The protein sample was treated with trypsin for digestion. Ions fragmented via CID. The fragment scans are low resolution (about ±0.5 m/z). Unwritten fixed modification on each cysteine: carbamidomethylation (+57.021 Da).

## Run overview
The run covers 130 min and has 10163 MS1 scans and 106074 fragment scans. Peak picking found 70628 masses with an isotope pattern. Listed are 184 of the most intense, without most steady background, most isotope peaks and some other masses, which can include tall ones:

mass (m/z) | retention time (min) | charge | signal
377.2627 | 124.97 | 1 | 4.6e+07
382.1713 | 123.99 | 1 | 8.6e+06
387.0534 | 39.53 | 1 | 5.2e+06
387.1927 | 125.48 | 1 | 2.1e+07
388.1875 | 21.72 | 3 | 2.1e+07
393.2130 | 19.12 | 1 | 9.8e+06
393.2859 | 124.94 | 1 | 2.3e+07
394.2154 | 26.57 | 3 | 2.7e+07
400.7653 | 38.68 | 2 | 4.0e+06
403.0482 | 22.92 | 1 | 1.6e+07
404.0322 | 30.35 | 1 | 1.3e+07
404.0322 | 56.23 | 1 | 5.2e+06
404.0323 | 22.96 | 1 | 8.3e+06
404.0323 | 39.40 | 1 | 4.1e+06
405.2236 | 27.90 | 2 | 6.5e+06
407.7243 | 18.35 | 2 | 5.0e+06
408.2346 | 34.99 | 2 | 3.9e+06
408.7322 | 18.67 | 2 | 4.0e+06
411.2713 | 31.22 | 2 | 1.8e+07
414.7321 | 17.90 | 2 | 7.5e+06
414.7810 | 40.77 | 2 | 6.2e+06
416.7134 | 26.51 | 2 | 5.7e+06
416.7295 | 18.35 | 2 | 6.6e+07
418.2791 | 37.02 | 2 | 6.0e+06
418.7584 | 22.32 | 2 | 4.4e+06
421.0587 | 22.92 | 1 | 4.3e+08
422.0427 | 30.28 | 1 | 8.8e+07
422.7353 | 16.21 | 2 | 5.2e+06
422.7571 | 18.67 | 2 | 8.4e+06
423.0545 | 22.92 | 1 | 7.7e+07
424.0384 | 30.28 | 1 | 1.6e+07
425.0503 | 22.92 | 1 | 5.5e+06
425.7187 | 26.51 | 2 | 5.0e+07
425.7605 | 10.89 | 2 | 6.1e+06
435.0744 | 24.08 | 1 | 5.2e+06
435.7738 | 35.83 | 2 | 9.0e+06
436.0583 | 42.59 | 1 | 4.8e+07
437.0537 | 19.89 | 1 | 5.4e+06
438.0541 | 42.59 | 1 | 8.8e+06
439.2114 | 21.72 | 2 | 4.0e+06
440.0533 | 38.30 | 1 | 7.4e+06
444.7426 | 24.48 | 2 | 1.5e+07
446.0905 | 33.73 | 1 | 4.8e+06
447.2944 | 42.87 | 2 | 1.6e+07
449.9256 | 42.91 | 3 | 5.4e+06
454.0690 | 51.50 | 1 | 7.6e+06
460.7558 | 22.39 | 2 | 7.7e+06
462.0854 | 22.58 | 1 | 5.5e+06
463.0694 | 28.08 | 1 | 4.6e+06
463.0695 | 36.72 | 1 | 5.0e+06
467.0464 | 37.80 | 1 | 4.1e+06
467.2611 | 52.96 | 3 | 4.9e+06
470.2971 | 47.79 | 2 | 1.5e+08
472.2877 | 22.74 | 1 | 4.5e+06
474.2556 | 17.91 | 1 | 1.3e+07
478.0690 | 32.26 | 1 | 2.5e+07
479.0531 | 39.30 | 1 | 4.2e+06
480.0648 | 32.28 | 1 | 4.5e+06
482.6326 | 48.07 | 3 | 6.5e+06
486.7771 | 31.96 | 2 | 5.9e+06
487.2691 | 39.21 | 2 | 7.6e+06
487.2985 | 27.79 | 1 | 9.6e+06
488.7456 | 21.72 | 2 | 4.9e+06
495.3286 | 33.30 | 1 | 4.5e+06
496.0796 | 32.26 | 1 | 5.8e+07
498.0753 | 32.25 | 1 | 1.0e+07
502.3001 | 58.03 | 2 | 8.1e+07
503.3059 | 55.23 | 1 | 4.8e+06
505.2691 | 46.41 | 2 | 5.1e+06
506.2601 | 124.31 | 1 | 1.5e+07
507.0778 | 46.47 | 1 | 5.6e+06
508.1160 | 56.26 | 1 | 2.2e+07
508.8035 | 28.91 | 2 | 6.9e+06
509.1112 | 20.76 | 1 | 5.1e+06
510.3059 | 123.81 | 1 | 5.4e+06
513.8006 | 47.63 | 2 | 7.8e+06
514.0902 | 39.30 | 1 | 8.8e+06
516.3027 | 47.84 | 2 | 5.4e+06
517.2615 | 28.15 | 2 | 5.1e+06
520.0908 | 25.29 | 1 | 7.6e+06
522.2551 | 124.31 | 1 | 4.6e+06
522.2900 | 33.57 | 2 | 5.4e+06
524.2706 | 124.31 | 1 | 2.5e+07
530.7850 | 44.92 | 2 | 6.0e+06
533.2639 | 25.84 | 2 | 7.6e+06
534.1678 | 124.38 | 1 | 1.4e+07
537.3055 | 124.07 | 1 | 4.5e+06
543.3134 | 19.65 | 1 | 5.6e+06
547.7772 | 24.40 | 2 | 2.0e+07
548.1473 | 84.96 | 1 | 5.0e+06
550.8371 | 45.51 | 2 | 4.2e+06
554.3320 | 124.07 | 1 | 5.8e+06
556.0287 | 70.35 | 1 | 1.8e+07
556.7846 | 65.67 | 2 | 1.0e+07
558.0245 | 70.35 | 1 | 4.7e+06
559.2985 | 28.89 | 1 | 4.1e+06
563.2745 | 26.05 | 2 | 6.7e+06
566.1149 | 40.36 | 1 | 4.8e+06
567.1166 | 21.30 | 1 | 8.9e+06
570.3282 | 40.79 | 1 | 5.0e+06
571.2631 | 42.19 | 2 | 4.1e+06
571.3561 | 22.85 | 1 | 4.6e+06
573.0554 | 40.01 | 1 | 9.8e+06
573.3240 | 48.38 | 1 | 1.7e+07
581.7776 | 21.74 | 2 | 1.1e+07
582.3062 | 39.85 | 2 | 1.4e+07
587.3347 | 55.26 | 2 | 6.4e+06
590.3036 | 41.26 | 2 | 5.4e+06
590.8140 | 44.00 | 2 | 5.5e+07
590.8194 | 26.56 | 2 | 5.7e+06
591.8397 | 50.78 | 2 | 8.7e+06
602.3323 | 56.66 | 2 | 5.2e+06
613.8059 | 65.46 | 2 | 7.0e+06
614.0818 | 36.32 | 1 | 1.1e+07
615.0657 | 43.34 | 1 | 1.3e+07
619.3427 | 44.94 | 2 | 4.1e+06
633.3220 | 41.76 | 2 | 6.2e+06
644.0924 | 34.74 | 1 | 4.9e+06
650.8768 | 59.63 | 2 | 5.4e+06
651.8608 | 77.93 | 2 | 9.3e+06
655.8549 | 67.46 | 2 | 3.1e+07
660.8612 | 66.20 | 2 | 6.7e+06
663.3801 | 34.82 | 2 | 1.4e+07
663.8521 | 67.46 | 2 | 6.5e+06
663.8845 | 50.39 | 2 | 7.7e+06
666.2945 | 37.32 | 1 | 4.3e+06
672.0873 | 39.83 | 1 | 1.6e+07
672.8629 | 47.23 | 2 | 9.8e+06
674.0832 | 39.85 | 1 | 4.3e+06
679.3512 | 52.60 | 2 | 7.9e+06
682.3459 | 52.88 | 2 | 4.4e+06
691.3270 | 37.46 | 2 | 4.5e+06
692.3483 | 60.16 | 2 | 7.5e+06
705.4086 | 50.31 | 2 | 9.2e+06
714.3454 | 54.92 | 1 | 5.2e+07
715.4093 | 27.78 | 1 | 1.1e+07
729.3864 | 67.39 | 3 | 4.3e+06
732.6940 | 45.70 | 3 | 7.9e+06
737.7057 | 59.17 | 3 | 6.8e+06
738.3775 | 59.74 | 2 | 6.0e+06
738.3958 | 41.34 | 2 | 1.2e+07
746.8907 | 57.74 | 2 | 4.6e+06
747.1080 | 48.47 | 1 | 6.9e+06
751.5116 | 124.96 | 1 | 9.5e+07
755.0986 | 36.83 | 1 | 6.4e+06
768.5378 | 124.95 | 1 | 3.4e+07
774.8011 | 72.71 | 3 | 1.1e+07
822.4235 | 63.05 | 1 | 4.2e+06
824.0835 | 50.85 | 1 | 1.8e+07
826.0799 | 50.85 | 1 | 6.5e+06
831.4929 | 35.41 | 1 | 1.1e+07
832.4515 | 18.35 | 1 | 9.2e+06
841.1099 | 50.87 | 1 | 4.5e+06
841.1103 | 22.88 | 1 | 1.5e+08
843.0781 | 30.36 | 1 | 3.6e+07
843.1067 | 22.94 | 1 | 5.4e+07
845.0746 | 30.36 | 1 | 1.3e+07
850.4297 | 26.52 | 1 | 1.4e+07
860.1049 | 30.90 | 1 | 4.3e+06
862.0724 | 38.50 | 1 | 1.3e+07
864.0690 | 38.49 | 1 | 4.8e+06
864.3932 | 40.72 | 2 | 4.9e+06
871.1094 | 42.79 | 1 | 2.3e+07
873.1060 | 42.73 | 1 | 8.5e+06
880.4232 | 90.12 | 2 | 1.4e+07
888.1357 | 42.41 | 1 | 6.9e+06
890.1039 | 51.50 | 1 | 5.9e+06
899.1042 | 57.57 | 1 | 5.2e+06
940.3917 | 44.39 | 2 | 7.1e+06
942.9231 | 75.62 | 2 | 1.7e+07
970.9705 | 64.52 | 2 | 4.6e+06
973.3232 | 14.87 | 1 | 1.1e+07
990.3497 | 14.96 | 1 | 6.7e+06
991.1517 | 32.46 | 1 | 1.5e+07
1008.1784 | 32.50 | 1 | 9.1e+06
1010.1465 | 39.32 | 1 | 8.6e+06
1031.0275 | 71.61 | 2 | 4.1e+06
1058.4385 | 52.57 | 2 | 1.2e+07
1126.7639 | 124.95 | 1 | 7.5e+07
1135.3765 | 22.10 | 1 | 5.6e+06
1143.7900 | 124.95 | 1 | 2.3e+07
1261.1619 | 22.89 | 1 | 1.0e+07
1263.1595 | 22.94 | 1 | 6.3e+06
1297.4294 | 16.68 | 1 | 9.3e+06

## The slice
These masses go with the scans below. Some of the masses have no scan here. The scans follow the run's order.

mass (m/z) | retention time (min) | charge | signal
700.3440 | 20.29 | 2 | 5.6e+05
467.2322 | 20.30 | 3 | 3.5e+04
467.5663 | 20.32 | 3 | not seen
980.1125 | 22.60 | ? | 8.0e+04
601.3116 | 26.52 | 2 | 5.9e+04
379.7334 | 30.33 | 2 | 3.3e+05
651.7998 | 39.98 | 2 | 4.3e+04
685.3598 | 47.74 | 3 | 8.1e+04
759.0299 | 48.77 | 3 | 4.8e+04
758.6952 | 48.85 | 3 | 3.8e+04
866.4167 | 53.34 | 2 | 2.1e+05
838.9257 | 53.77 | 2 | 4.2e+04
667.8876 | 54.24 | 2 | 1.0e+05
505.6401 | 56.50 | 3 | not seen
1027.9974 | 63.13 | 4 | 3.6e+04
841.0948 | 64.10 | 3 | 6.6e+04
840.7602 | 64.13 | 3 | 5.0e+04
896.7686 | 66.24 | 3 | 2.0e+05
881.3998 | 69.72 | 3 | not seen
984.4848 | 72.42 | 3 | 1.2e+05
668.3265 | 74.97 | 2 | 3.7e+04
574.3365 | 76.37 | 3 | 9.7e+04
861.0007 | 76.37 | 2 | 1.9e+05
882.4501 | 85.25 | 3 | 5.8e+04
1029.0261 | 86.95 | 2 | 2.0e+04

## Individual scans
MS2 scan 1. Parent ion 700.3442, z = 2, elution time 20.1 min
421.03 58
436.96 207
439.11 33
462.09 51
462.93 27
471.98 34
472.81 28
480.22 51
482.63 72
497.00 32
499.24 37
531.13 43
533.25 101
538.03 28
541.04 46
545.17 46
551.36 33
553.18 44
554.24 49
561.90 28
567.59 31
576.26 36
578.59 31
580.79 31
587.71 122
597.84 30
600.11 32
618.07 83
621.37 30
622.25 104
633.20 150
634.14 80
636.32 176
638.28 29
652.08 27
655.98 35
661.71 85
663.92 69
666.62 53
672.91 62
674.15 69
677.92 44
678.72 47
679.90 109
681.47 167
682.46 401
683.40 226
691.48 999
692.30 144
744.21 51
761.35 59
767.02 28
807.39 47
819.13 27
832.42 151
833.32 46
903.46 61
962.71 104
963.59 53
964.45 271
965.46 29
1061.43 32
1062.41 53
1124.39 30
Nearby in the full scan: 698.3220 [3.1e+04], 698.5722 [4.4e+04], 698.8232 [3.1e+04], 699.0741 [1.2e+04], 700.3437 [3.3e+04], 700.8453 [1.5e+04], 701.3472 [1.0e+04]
Best hit: QPIGTAAQGGGADEK
Certainty: confident
Other candidates: none
Peak assignments: 691.48 (precursor-H2O 2+), 636.32 (y14 2+), 832.42 (y9), 633.20 (y7), 587.71 (y13 2+), 622.25 (b7-NH3), 634.14 (y7 13C), 903.46 (y10), 761.35 (y8), 480.22 (b5-NH3), 462.09 (y4), 807.39 (b9-NH3), 833.32 (y9 13C), 576.26 (y6), 551.36 (b6-NH3), 1061.43 (y12), 621.37 (b7-H2O)

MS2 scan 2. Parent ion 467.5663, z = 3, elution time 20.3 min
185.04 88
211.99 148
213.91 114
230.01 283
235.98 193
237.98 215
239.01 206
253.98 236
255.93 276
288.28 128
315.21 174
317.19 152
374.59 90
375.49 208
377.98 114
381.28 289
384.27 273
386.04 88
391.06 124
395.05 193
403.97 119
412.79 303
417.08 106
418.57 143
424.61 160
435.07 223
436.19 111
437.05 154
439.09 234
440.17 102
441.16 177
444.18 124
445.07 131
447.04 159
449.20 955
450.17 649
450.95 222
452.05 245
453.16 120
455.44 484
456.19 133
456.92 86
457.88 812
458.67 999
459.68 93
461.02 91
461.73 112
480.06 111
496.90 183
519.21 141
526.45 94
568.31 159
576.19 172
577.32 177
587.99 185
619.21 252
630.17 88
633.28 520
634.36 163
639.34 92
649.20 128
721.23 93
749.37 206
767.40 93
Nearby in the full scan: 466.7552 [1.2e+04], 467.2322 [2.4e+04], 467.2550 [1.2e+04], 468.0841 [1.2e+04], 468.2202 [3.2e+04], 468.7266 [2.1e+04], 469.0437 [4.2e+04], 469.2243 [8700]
Best hit: QPIGTAAQGGGADEK picked at isotope +1
Certainty: confident
Other candidates: none
Peak assignments: 633.28 (y7), 412.79 (b9 2+), 381.28 (y8 2+), 384.27 (b8 2+), 587.99 (y13 2+), 576.19 (y6), 634.36 (y7 13C), 568.31 (b6), 317.19 (y7 2+), 519.21 (y5), 391.06 (y3), 767.40 (b8), 639.34 (b7)

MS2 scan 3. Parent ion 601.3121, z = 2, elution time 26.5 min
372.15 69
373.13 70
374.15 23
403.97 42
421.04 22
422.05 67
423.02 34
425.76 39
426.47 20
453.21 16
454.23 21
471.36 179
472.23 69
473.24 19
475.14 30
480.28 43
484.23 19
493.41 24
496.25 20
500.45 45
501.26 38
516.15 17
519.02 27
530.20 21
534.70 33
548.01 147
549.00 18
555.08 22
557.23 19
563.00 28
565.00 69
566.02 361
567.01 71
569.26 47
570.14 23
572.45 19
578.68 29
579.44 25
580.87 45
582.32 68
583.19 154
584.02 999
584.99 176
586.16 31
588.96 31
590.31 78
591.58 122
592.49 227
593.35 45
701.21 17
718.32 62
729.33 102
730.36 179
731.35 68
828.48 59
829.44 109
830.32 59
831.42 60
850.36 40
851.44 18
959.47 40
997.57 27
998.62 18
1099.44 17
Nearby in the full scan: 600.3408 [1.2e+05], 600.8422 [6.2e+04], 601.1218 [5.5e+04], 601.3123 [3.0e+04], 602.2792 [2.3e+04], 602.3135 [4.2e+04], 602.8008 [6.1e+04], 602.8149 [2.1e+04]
Best hit: IEQLQDTAQR
Certainty: probable
Other candidates: none
Peak assignments: 592.49 (precursor-H2O 2+), 471.36 (y8-H2O 2+), 590.31 (y5), 718.32 (y6), 831.42 (y7), 828.48 (b7), 959.47 (y8), 475.14 (y4)

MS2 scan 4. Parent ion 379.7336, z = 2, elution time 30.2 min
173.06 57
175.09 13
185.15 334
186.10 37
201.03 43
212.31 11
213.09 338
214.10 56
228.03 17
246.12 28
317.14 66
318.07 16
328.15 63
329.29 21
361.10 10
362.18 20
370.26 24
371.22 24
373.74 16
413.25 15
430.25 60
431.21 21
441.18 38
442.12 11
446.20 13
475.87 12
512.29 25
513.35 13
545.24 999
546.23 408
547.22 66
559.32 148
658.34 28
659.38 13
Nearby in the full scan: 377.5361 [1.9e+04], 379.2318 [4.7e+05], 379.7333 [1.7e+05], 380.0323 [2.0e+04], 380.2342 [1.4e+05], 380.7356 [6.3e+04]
Best hit: VIDLAAR picked at isotope +1
Certainty: confident
Other candidates: none
Peak assignments: 545.24 (y5), 546.23 (y5 13C), 213.09 (b2), 185.15 (a2), 317.14 (y3), 328.15 (b3), 430.25 (y4), 441.18 (b4), 658.34 (y6), 246.12 (y2), 512.29 (b5), 370.26 (precursor-H2O 2+), 431.21 (y4 13C), 175.09 (y1), 659.38 (y6 13C), 442.12 (b4 13C)

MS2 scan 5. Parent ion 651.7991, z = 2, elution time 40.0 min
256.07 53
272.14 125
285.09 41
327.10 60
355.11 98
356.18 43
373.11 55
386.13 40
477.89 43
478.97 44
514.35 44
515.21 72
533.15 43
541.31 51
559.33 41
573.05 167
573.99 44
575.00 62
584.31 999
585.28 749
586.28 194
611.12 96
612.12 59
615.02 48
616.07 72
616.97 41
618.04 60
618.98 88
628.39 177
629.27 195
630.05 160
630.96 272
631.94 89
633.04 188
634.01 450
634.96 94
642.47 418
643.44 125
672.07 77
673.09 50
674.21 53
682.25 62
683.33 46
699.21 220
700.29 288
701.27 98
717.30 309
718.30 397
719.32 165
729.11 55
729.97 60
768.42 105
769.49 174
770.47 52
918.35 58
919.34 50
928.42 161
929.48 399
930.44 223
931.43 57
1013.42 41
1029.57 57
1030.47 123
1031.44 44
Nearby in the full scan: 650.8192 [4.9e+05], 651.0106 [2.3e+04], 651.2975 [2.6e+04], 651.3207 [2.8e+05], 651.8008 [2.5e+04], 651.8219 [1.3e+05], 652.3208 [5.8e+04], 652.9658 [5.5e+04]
Best hit: YGYSDTLEEPK picked at isotope +1
Certainty: possible
Other candidates: CPDPACSAAVVR, unlikely
Different peptides fit this precursor.
Peak assignments for the leading candidate: 642.47 (precursor-H2O 2+), 929.48 (b8), 930.44 (b8 13C), 1030.47 (a9), 355.11 (y3-H2O), 918.35 (y8), 373.11 (y3), 541.31 (y9 2+)

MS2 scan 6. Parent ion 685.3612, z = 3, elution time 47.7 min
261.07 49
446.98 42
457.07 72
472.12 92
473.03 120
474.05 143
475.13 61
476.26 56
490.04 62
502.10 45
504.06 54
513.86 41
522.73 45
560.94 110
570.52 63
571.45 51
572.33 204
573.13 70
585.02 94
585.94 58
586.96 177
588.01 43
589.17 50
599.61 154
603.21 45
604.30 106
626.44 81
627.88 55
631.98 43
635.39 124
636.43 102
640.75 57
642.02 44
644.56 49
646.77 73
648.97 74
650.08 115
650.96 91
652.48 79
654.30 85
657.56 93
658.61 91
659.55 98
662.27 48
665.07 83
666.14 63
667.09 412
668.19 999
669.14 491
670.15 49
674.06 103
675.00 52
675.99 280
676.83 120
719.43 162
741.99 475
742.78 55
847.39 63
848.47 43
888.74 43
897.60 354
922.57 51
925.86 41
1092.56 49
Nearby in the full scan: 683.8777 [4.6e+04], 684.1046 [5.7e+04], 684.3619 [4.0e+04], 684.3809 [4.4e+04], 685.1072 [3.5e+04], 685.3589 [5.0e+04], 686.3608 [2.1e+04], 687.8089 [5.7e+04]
Best hit: RPAAAPAIEDQSQFPTLGGK
Certainty: confident
Other candidates: none
Peak assignments: 668.19 (b13 2+), 741.99 (b14 2+), 897.60 (b17 2+), 572.33 (y6), 719.43 (y7), 635.39 (b7), 560.94 (b11 2+), 604.30 (b12 2+), 659.55 (b13-H2O 2+), 654.30 (y12 2+), 847.39 (y8), 261.07 (y3), 848.47 (y8 13C)

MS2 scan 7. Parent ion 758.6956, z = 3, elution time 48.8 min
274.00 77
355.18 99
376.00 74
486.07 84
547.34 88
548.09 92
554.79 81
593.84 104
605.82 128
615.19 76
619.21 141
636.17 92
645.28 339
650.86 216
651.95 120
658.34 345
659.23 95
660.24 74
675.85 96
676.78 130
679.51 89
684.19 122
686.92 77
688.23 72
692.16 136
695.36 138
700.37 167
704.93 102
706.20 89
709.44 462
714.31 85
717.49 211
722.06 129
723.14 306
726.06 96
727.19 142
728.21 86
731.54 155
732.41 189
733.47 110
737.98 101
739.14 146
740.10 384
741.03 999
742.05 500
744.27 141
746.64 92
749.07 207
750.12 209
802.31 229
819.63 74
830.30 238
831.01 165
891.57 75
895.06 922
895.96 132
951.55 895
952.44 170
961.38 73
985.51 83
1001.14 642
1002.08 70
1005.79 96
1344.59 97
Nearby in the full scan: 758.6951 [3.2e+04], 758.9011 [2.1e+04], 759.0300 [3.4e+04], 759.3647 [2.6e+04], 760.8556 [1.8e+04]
Best hit: SSVVIEEIQDDEKPVDDNSR
Certainty: confident
Other candidates: none
Peak assignments: 895.06 (y15 2+), 951.55 (y16 2+), 1001.14 (y17 2+), 709.44 (y12 2+), 645.28 (y11 2+), 830.30 (y14 2+), 802.31 (y7), 744.27 (b7), 355.18 (b4-H2O), 1344.59 (b12), 985.51 (b9), 274.00 (b3), 615.19 (b6), 376.00 (y3), 688.23 (y6-NH3)

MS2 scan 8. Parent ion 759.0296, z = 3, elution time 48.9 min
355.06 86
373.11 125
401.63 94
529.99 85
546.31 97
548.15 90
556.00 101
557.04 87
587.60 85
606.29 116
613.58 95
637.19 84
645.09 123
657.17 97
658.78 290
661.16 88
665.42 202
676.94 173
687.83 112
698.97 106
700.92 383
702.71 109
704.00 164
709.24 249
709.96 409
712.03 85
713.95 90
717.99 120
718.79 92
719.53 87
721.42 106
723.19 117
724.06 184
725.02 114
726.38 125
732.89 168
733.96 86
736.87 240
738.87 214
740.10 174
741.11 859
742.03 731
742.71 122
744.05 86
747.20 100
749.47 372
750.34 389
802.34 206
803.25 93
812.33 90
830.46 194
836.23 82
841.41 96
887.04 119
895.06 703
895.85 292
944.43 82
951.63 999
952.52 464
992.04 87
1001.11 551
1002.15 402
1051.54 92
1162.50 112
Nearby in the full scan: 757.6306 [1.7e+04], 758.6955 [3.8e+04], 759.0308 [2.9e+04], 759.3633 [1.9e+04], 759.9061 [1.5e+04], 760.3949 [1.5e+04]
Best hit: SSVVIEEIQDDEKPVDDNSR picked at isotope +1
Certainty: confident
Other candidates: none
Peak assignments: 951.63 (y16 2+), 895.06 (y15 2+), 1001.11 (y17 2+), 700.92 (y18 3+), 709.24 (y12 2+), 736.87 (b13 2+), 802.34 (y7), 830.46 (y14 2+), 373.11 (b4), 726.38 (b7-H2O), 606.29 (y5), 803.25 (y7 13C)

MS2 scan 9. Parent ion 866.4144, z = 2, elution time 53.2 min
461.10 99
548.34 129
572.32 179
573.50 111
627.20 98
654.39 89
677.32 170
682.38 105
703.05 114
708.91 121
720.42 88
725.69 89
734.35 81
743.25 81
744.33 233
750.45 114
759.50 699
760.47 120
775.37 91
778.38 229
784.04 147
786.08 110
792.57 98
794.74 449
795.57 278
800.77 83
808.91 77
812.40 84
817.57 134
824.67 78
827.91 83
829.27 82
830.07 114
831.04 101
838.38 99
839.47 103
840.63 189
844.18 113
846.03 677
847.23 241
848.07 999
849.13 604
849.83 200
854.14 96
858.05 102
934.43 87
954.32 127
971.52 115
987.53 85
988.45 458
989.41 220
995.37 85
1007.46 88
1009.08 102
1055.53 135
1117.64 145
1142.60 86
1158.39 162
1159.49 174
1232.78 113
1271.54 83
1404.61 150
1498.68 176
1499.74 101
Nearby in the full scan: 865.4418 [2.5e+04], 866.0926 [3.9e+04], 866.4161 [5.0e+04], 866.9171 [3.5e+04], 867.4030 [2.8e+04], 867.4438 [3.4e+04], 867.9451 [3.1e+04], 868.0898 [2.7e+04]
Best hit: DVLGDDEPITESNISK
Certainty: confident
Other candidates: none
Peak assignments: 759.50 (y14 2+), 988.45 (y9), 744.33 (b7), 778.38 (y7), 989.41 (y9 13C), 1498.68 (b14), 677.32 (y6), 1404.61 (y13), 1117.64 (y10), 1055.53 (b10), 548.34 (y5), 954.32 (b9), 971.52 (y9-NH3), 703.05 (y13 2+), 1271.54 (b12), 808.91 (y15 2+)

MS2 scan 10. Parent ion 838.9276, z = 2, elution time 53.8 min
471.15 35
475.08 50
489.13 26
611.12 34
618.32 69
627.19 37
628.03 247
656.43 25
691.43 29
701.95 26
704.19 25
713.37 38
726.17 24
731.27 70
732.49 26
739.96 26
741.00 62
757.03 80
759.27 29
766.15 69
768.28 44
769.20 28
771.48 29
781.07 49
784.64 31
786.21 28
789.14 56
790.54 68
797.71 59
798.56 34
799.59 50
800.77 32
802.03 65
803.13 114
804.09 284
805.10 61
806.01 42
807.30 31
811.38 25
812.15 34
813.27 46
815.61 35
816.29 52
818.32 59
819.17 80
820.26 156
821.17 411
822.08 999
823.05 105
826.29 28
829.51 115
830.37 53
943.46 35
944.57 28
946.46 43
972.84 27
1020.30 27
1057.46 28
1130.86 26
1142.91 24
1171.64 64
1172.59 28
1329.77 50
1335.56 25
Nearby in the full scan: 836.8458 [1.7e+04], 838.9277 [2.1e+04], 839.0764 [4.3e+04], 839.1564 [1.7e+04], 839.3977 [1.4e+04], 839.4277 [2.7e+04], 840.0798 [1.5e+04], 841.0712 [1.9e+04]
Best hit: FAESANNVIIEEVNK
Certainty: probable
Other candidates: none
Peak assignments: 829.51 (precursor-H2O 2+), 731.27 (y6), 618.32 (y5), 816.29 (b8-NH3), 1329.77 (y12), 946.46 (b9), 713.37 (y6-H2O), 943.46 (y8)

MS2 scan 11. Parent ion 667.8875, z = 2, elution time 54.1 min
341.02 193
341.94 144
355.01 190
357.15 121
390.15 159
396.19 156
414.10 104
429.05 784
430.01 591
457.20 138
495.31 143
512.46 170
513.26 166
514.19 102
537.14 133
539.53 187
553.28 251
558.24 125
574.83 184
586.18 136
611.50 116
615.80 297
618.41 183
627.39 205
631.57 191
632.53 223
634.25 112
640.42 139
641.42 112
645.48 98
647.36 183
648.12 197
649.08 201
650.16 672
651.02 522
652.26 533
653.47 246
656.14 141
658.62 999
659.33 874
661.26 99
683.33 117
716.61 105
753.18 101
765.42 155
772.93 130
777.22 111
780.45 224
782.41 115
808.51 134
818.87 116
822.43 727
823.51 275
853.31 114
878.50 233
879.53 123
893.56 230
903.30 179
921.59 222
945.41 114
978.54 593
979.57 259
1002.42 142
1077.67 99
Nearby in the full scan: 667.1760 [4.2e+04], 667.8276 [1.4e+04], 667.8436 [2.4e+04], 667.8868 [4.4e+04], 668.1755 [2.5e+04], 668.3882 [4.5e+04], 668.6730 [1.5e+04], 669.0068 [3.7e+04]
Best hit: VSAVGIGVVYGSVK
Certainty: confident
Other candidates: none
Peak assignments: 658.62 (precursor-H2O 2+), 978.54 (y10), 652.26 (y6), 979.57 (y10 13C), 553.28 (y5), 921.59 (y9), 539.53 (y11 2+), 574.83 (y12 2+), 618.41 (y13 2+), 390.15 (y4), 396.19 (b5-H2O), 1002.42 (b11), 808.51 (y8), 357.15 (b4), 683.33 (b8), 782.41 (b9), 945.41 (b10), 414.10 (b5), 1077.67 (y11)

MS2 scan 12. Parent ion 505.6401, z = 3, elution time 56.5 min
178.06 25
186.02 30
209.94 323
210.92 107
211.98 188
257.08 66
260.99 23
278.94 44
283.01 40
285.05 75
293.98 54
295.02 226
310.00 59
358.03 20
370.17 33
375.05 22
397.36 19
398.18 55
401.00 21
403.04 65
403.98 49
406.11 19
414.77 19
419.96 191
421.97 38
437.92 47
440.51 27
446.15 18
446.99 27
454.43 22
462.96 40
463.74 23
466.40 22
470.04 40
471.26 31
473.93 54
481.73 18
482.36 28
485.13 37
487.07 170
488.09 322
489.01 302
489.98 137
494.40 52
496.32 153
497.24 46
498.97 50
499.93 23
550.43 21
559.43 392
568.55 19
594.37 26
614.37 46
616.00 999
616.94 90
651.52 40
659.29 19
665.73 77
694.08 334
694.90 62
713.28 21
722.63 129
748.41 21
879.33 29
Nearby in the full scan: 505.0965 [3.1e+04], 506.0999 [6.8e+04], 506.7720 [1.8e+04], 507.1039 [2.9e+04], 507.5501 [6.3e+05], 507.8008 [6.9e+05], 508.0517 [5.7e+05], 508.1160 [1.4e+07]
Best hit: AGGVLPNIHSVLLPK
Certainty: confident
Other candidates: none
Peak assignments: 616.00 (y11 2+), 559.43 (y10 2+), 694.08 (y13 2+), 722.63 (y14 2+), 285.05 (b4), 398.18 (b5), 186.02 (b3)

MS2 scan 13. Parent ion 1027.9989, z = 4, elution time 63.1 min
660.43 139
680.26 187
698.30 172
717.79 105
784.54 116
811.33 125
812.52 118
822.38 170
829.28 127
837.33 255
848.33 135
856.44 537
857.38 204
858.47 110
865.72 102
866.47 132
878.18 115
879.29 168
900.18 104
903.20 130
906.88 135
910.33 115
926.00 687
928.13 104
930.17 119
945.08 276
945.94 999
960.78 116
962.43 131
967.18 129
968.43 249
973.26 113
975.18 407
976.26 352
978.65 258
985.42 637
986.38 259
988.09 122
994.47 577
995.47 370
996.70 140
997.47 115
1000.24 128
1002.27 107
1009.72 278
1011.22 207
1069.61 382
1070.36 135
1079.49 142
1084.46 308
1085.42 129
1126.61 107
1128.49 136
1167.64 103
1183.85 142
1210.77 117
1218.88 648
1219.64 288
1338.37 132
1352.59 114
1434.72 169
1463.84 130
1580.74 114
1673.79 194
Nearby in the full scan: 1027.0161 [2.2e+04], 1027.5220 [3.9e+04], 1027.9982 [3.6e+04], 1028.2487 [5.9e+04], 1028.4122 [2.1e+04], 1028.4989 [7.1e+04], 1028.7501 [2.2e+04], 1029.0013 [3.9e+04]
Best hit: WASQPQPAQPSQQPAAPSSSEPEPLEAEVVEPVEAGQQK
Certainty: probable
Other candidates: none
Peak assignments: 1218.88 (y23 2+), 985.42 (y9), 994.47 (b9), 856.44 (y8), 975.18 (y18 2+), 995.47 (b9 13C), 1084.46 (y10), 986.38 (y9 13C), 968.43 (y9-NH3), 857.38 (y8 13C), 1673.79 (b16), 680.26 (b6-H2O), 698.30 (b6), 1434.72 (b13), 660.43 (y6), 866.47 (b8), 1338.37 (y26 2+), 1463.84 (b28 2+), 1085.42 (y10 13C), 973.26 (b19 2+), 1126.61 (y21 2+)

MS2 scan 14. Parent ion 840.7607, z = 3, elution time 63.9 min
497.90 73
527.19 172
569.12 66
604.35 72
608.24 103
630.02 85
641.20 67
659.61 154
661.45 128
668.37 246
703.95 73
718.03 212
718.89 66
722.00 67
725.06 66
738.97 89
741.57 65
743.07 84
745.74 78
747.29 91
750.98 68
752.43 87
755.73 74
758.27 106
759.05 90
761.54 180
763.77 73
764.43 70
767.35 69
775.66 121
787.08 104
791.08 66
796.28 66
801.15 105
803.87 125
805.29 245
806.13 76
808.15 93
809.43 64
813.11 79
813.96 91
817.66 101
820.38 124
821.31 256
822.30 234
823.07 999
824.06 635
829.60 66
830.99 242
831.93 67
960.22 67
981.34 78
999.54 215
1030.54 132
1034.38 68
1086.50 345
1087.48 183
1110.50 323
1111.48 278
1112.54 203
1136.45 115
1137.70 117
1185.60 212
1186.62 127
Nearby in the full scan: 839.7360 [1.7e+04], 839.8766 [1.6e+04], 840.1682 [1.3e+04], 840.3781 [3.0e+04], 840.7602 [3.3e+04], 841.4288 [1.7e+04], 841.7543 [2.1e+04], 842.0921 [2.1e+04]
Best hit: GEEAHQVGLVDSIVSPNDLVNTAR
Certainty: likely
Other candidates: GEEAHQLGLVDSVVSPNDLVNTAR, unlikely
Different peptides fit this precursor.
Peak assignments for the leading candidate: 1086.50 (y10), 668.37 (b13 2+), 999.54 (y9), 718.03 (b14 2+), 1185.60 (y11), 761.54 (b15 2+), 1030.54 (b20 2+), 1186.62 (y11 13C), 808.15 (b8), 752.43 (b15-H2O 2+), 750.98 (y14 2+)

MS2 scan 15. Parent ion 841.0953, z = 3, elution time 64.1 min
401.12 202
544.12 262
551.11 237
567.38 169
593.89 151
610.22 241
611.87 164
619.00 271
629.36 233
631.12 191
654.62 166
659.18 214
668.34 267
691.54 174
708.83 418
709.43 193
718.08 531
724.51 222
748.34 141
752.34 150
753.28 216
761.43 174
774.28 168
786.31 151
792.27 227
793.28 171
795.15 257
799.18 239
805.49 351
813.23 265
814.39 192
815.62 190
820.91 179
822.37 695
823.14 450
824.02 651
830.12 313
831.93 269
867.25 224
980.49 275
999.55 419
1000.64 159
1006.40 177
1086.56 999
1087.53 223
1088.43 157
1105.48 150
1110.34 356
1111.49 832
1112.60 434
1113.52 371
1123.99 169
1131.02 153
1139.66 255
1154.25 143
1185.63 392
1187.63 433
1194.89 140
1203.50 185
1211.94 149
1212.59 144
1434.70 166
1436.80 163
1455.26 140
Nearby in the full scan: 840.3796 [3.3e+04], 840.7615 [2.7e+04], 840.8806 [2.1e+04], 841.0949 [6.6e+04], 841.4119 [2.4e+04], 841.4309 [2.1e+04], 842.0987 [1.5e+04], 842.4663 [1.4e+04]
Best hit: GEEAHQLGLVDSVVSPNDLVNTAR picked at isotope +1
Certainty: probable
Other candidates: none
Peak assignments: 1086.56 (y10), 822.37 (b8), 718.08 (b14 2+), 999.55 (y9), 708.83 (b14-H2O 2+), 1185.63 (y11), 619.00 (b12 2+), 668.34 (b13 2+), 867.25 (b17 2+), 761.43 (b15 2+), 1434.70 (b14), 1000.64 (y9 13C), 752.34 (b15-H2O 2+), 748.34 (b7-NH3)

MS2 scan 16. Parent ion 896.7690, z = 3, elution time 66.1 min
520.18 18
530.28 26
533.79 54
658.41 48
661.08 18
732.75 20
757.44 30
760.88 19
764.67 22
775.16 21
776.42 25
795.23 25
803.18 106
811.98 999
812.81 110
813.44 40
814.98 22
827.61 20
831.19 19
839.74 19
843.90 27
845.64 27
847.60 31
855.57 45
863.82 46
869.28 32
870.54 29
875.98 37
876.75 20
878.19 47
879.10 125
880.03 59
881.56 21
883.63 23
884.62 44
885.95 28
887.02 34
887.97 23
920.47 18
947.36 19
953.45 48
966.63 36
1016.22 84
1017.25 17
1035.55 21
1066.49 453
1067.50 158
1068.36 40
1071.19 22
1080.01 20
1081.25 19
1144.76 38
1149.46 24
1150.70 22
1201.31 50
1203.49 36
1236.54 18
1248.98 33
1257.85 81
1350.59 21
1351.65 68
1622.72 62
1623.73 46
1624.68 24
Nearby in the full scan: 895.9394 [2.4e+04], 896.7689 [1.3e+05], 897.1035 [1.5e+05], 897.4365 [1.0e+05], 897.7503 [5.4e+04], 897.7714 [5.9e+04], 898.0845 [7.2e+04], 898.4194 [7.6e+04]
Best hit: VGSHITEATGIPCESNDYVQELLR
Certainty: confident
Other candidates: none
Peak assignments: 811.98 (y13 2+), 1066.49 (b11), 1067.50 (b11 13C), 803.18 (y13-H2O 2+ or y13-NH3 2+), 1016.22 (b19 2+), 1257.85 (b23 2+ or y22-H2O 2+), 1622.72 (y13), 533.79 (b11 2+), 1201.31 (b22 2+), 658.41 (y5), 953.45 (b10), 1623.73 (y13 13C), 1144.76 (b21 2+), 966.63 (b18 2+), 757.44 (y6), 530.28 (y4), 795.23 (b8), 1149.46 (y9), 1035.55 (y8), 827.61 (b16 2+), 920.47 (y7)

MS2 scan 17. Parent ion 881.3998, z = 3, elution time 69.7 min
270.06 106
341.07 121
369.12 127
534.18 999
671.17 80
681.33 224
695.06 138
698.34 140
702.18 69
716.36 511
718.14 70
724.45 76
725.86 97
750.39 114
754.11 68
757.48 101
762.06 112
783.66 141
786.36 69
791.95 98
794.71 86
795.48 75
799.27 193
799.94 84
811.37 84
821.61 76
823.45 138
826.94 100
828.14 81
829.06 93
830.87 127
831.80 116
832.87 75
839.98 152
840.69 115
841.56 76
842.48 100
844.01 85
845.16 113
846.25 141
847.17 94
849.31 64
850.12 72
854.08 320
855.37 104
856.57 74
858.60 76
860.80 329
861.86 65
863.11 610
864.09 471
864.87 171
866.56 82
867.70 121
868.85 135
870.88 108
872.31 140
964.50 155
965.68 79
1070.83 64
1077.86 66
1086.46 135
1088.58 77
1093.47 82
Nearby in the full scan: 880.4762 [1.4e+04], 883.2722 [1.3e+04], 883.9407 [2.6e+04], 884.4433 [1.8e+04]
Best hit: unassigned

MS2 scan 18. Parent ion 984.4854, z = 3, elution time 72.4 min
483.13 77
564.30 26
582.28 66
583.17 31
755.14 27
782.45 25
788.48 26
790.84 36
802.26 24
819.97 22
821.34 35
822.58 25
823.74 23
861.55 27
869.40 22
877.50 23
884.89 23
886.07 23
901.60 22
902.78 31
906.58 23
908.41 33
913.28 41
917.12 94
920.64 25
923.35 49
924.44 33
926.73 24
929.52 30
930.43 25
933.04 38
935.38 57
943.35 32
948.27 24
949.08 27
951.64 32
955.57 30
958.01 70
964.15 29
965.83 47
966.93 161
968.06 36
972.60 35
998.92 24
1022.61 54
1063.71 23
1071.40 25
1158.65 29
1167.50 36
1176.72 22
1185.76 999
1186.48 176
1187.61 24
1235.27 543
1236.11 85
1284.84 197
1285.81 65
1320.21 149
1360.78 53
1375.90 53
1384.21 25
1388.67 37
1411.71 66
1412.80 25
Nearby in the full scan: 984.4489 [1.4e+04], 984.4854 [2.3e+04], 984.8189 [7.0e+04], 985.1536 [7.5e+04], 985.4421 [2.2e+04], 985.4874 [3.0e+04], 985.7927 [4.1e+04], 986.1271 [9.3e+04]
Best hit: SPQAVVPFETEQHLETSYSYLDVVGR
Certainty: confident
Other candidates: none
Peak assignments: 1185.76 (y20 2+), 1235.27 (y21 2+), 1284.84 (y22 2+), 1320.21 (y23 2+), 917.12 (y24-H2O 3+), 483.13 (b5), 582.28 (b6), 1022.61 (b18 2+), 1360.78 (b24 2+), 1388.67 (y12), 821.34 (y7), 908.41 (y8), 583.17 (b6 13C), 1158.65 (y10), 564.30 (b6-H2O), 1071.40 (y9), 782.45 (b14 2+), 1384.21 (y24 2+), 998.92 (y17 2+), 1063.71 (y18 2+), 819.97 (y14 2+)

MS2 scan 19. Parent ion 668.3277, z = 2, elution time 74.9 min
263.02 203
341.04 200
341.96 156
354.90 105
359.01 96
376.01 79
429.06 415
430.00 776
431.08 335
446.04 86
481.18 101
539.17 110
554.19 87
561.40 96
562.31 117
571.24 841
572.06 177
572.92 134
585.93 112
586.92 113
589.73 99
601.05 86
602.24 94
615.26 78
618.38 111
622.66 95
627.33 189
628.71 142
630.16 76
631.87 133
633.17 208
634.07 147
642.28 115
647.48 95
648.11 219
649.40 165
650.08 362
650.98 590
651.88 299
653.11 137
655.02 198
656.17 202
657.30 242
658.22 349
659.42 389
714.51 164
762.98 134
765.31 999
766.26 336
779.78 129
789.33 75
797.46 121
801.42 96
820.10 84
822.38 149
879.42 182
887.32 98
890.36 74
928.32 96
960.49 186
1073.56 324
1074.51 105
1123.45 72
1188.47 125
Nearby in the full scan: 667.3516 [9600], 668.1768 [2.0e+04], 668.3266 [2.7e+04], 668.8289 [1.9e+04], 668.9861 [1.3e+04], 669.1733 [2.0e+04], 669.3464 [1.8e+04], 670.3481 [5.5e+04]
Best hit: LVPFNPEYLDE
Certainty: confident
Other candidates: none
Peak assignments: 765.31 (y6), 571.24 (b5), 659.42 (precursor-H2O 2+), 766.26 (y6 13C), 1073.56 (b9), 263.02 (y2), 960.49 (b8), 879.42 (y7), 572.06 (b5 13C), 1188.47 (b10), 797.46 (b7), 539.17 (y4), 1074.51 (b9 13C), 554.19 (b5-NH3), 376.01 (y3), 1123.45 (y9)

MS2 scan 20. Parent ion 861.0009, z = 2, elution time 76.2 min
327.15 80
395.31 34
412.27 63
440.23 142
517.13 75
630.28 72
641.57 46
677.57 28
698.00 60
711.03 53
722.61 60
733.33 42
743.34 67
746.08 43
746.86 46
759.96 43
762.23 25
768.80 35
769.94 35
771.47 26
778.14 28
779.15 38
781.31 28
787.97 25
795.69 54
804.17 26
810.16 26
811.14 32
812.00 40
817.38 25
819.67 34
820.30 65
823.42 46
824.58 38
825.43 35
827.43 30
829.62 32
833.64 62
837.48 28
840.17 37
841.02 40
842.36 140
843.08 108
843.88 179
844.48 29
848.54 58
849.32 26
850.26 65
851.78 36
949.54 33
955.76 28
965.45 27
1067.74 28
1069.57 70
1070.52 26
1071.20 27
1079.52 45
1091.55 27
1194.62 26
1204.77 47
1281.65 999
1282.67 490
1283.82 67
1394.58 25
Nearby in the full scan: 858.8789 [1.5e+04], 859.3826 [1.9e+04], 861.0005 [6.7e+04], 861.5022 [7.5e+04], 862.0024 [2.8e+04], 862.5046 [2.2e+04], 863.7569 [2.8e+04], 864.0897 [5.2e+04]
Best hit: LAAALPDGGVLLLENVR
Certainty: confident
Other candidates: none
Peak assignments: 1281.65 (y12), 1282.67 (y12 13C), 440.23 (b5), 327.15 (b4), 517.13 (y4), 630.28 (y5), 1069.57 (y10), 743.34 (y6), 412.27 (a5), 1204.77 (b13), 733.33 (y14 2+), 1091.55 (b12), 1070.52 (y10 13C)

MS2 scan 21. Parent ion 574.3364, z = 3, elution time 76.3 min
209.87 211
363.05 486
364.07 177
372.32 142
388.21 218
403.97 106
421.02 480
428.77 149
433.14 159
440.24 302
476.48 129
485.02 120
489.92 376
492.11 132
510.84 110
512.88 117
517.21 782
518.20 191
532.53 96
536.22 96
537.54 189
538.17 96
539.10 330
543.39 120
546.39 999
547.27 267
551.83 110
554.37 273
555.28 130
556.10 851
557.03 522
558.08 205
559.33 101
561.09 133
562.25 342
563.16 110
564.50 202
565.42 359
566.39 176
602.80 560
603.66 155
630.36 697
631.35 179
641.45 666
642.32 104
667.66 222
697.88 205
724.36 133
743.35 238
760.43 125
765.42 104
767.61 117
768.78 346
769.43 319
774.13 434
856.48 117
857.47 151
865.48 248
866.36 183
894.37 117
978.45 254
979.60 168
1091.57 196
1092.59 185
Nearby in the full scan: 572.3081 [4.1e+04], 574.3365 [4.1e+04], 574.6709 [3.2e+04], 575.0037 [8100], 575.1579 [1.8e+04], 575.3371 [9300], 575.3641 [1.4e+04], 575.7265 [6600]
Same neutral mass as scan 20, at another charge and at about the same time. The peaks in common include that scan's b5, b12, y4, y5 and y6.
Best hit: LAAALPDGGVLLLENVR
Certainty: confident
Other candidates: none
Peak assignments: 546.39 (b12 2+), 517.21 (y4), 630.36 (y5), 641.45 (y12 2+), 602.80 (b13 2+), 774.13 (b16 2+), 489.92 (b11 2+), 768.78 (y15 2+), 440.24 (b5), 978.45 (b11), 865.48 (b10), 743.35 (y6), 667.66 (b14 2+), 388.21 (y3), 697.88 (y13 2+), 1091.57 (b12), 518.20 (y4 13C), 631.35 (y5 13C), 979.60 (b11 13C), 433.14 (b10 2+), 428.77 (y7 2+), 372.32 (y6 2+), 724.36 (b15 2+ or y14-H2O 2+), 856.48 (y7)

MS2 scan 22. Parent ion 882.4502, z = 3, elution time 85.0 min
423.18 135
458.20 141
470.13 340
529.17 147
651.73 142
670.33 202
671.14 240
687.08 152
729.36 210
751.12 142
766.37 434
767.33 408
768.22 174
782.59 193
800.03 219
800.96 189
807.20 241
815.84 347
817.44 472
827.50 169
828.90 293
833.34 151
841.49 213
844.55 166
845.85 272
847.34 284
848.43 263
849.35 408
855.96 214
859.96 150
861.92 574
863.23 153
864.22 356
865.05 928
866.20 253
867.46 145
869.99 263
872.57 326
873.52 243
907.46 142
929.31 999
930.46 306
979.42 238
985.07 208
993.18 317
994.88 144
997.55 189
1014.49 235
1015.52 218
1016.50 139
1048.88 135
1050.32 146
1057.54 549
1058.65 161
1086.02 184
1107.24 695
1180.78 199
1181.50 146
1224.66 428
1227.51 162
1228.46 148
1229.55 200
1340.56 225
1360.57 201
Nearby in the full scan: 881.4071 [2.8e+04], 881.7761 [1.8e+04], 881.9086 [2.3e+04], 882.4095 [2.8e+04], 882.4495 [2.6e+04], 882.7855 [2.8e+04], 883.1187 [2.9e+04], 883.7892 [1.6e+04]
Best hit: TPSFVEQLIETESGLGEVMKPPEK
Certainty: confident
Other candidates: none
Peak assignments: 929.31 (y17 2+), 1107.24 (y20 2+), 1057.54 (y19 2+), 815.84 (y15 2+), 470.13 (y4), 872.57 (y16 2+), 993.18 (y18 2+), 1014.49 (y9), 729.36 (y6), 1180.78 (y21 2+), 997.55 (b9-H2O or y9-NH3)

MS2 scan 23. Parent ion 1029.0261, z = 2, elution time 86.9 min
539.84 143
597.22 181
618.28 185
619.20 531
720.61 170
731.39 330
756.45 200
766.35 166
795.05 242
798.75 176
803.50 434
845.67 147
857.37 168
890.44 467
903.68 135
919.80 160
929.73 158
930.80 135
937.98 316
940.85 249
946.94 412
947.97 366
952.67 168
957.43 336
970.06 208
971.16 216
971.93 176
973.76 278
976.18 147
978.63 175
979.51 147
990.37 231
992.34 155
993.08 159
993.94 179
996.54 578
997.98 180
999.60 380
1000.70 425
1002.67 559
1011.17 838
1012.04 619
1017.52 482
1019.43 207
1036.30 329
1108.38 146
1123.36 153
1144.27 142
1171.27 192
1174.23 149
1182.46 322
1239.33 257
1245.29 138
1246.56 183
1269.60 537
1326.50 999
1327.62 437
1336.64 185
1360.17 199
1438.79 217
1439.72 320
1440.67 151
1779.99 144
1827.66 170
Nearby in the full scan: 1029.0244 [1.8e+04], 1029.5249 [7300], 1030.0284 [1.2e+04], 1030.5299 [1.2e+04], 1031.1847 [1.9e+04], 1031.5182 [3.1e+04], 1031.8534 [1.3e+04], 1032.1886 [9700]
Best hit: YLLDILGSYESALGEQSAK
Certainty: confident
Other candidates: none
Peak assignments: 1326.50 (y13), 1269.60 (y12), 619.20 (y6), 890.44 (y9), 1327.62 (y13 13C), 803.50 (y8), 731.39 (b6), 1182.46 (y11), 1439.72 (y14), 1438.79 (b13), 1019.43 (y10), 618.28 (b5), 720.61 (y14 2+), 857.37 (b8-H2O), 1440.67 (y14 13C)

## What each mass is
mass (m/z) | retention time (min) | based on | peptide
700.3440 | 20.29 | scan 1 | QPIGTAAQGGGADEK
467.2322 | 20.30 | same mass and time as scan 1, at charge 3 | QPIGTAAQGGGADEK
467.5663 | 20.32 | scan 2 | QPIGTAAQGGGADEK picked at isotope +1
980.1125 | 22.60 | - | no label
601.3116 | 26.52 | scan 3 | IEQLQDTAQR
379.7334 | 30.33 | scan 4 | VIDLAAR picked at isotope +1
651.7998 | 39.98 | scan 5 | YGYSDTLEEPK picked at isotope +1 (only a guess)
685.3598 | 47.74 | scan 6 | RPAAAPAIEDQSQFPTLGGK
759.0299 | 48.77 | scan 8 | SSVVIEEIQDDEKPVDDNSR picked at isotope +1
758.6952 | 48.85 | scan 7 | SSVVIEEIQDDEKPVDDNSR
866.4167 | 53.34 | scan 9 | DVLGDDEPITESNISK
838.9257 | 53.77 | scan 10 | FAESANNVIIEEVNK
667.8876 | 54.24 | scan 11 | VSAVGIGVVYGSVK
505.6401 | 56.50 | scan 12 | AGGVLPNIHSVLLPK
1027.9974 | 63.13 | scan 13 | WASQPQPAQPSQQPAAPSSSEPEPLEAEVVEPVEAGQQK
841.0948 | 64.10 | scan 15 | GEEAHQLGLVDSVVSPNDLVNTAR picked at isotope +1
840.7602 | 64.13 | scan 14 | GEEAHQVGLVDSIVSPNDLVNTAR (uncertain)
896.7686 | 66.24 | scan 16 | VGSHITEATGIPCESNDYVQELLR
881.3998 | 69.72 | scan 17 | no label
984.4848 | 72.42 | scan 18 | SPQAVVPFETEQHLETSYSYLDVVGR
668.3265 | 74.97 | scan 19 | LVPFNPEYLDE
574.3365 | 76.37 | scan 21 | LAAALPDGGVLLLENVR
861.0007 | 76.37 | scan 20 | LAAALPDGGVLLLENVR
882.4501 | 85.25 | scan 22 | TPSFVEQLIETESGLGEVMKPPEK
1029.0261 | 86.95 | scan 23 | YLLDILGSYESALGEQSAK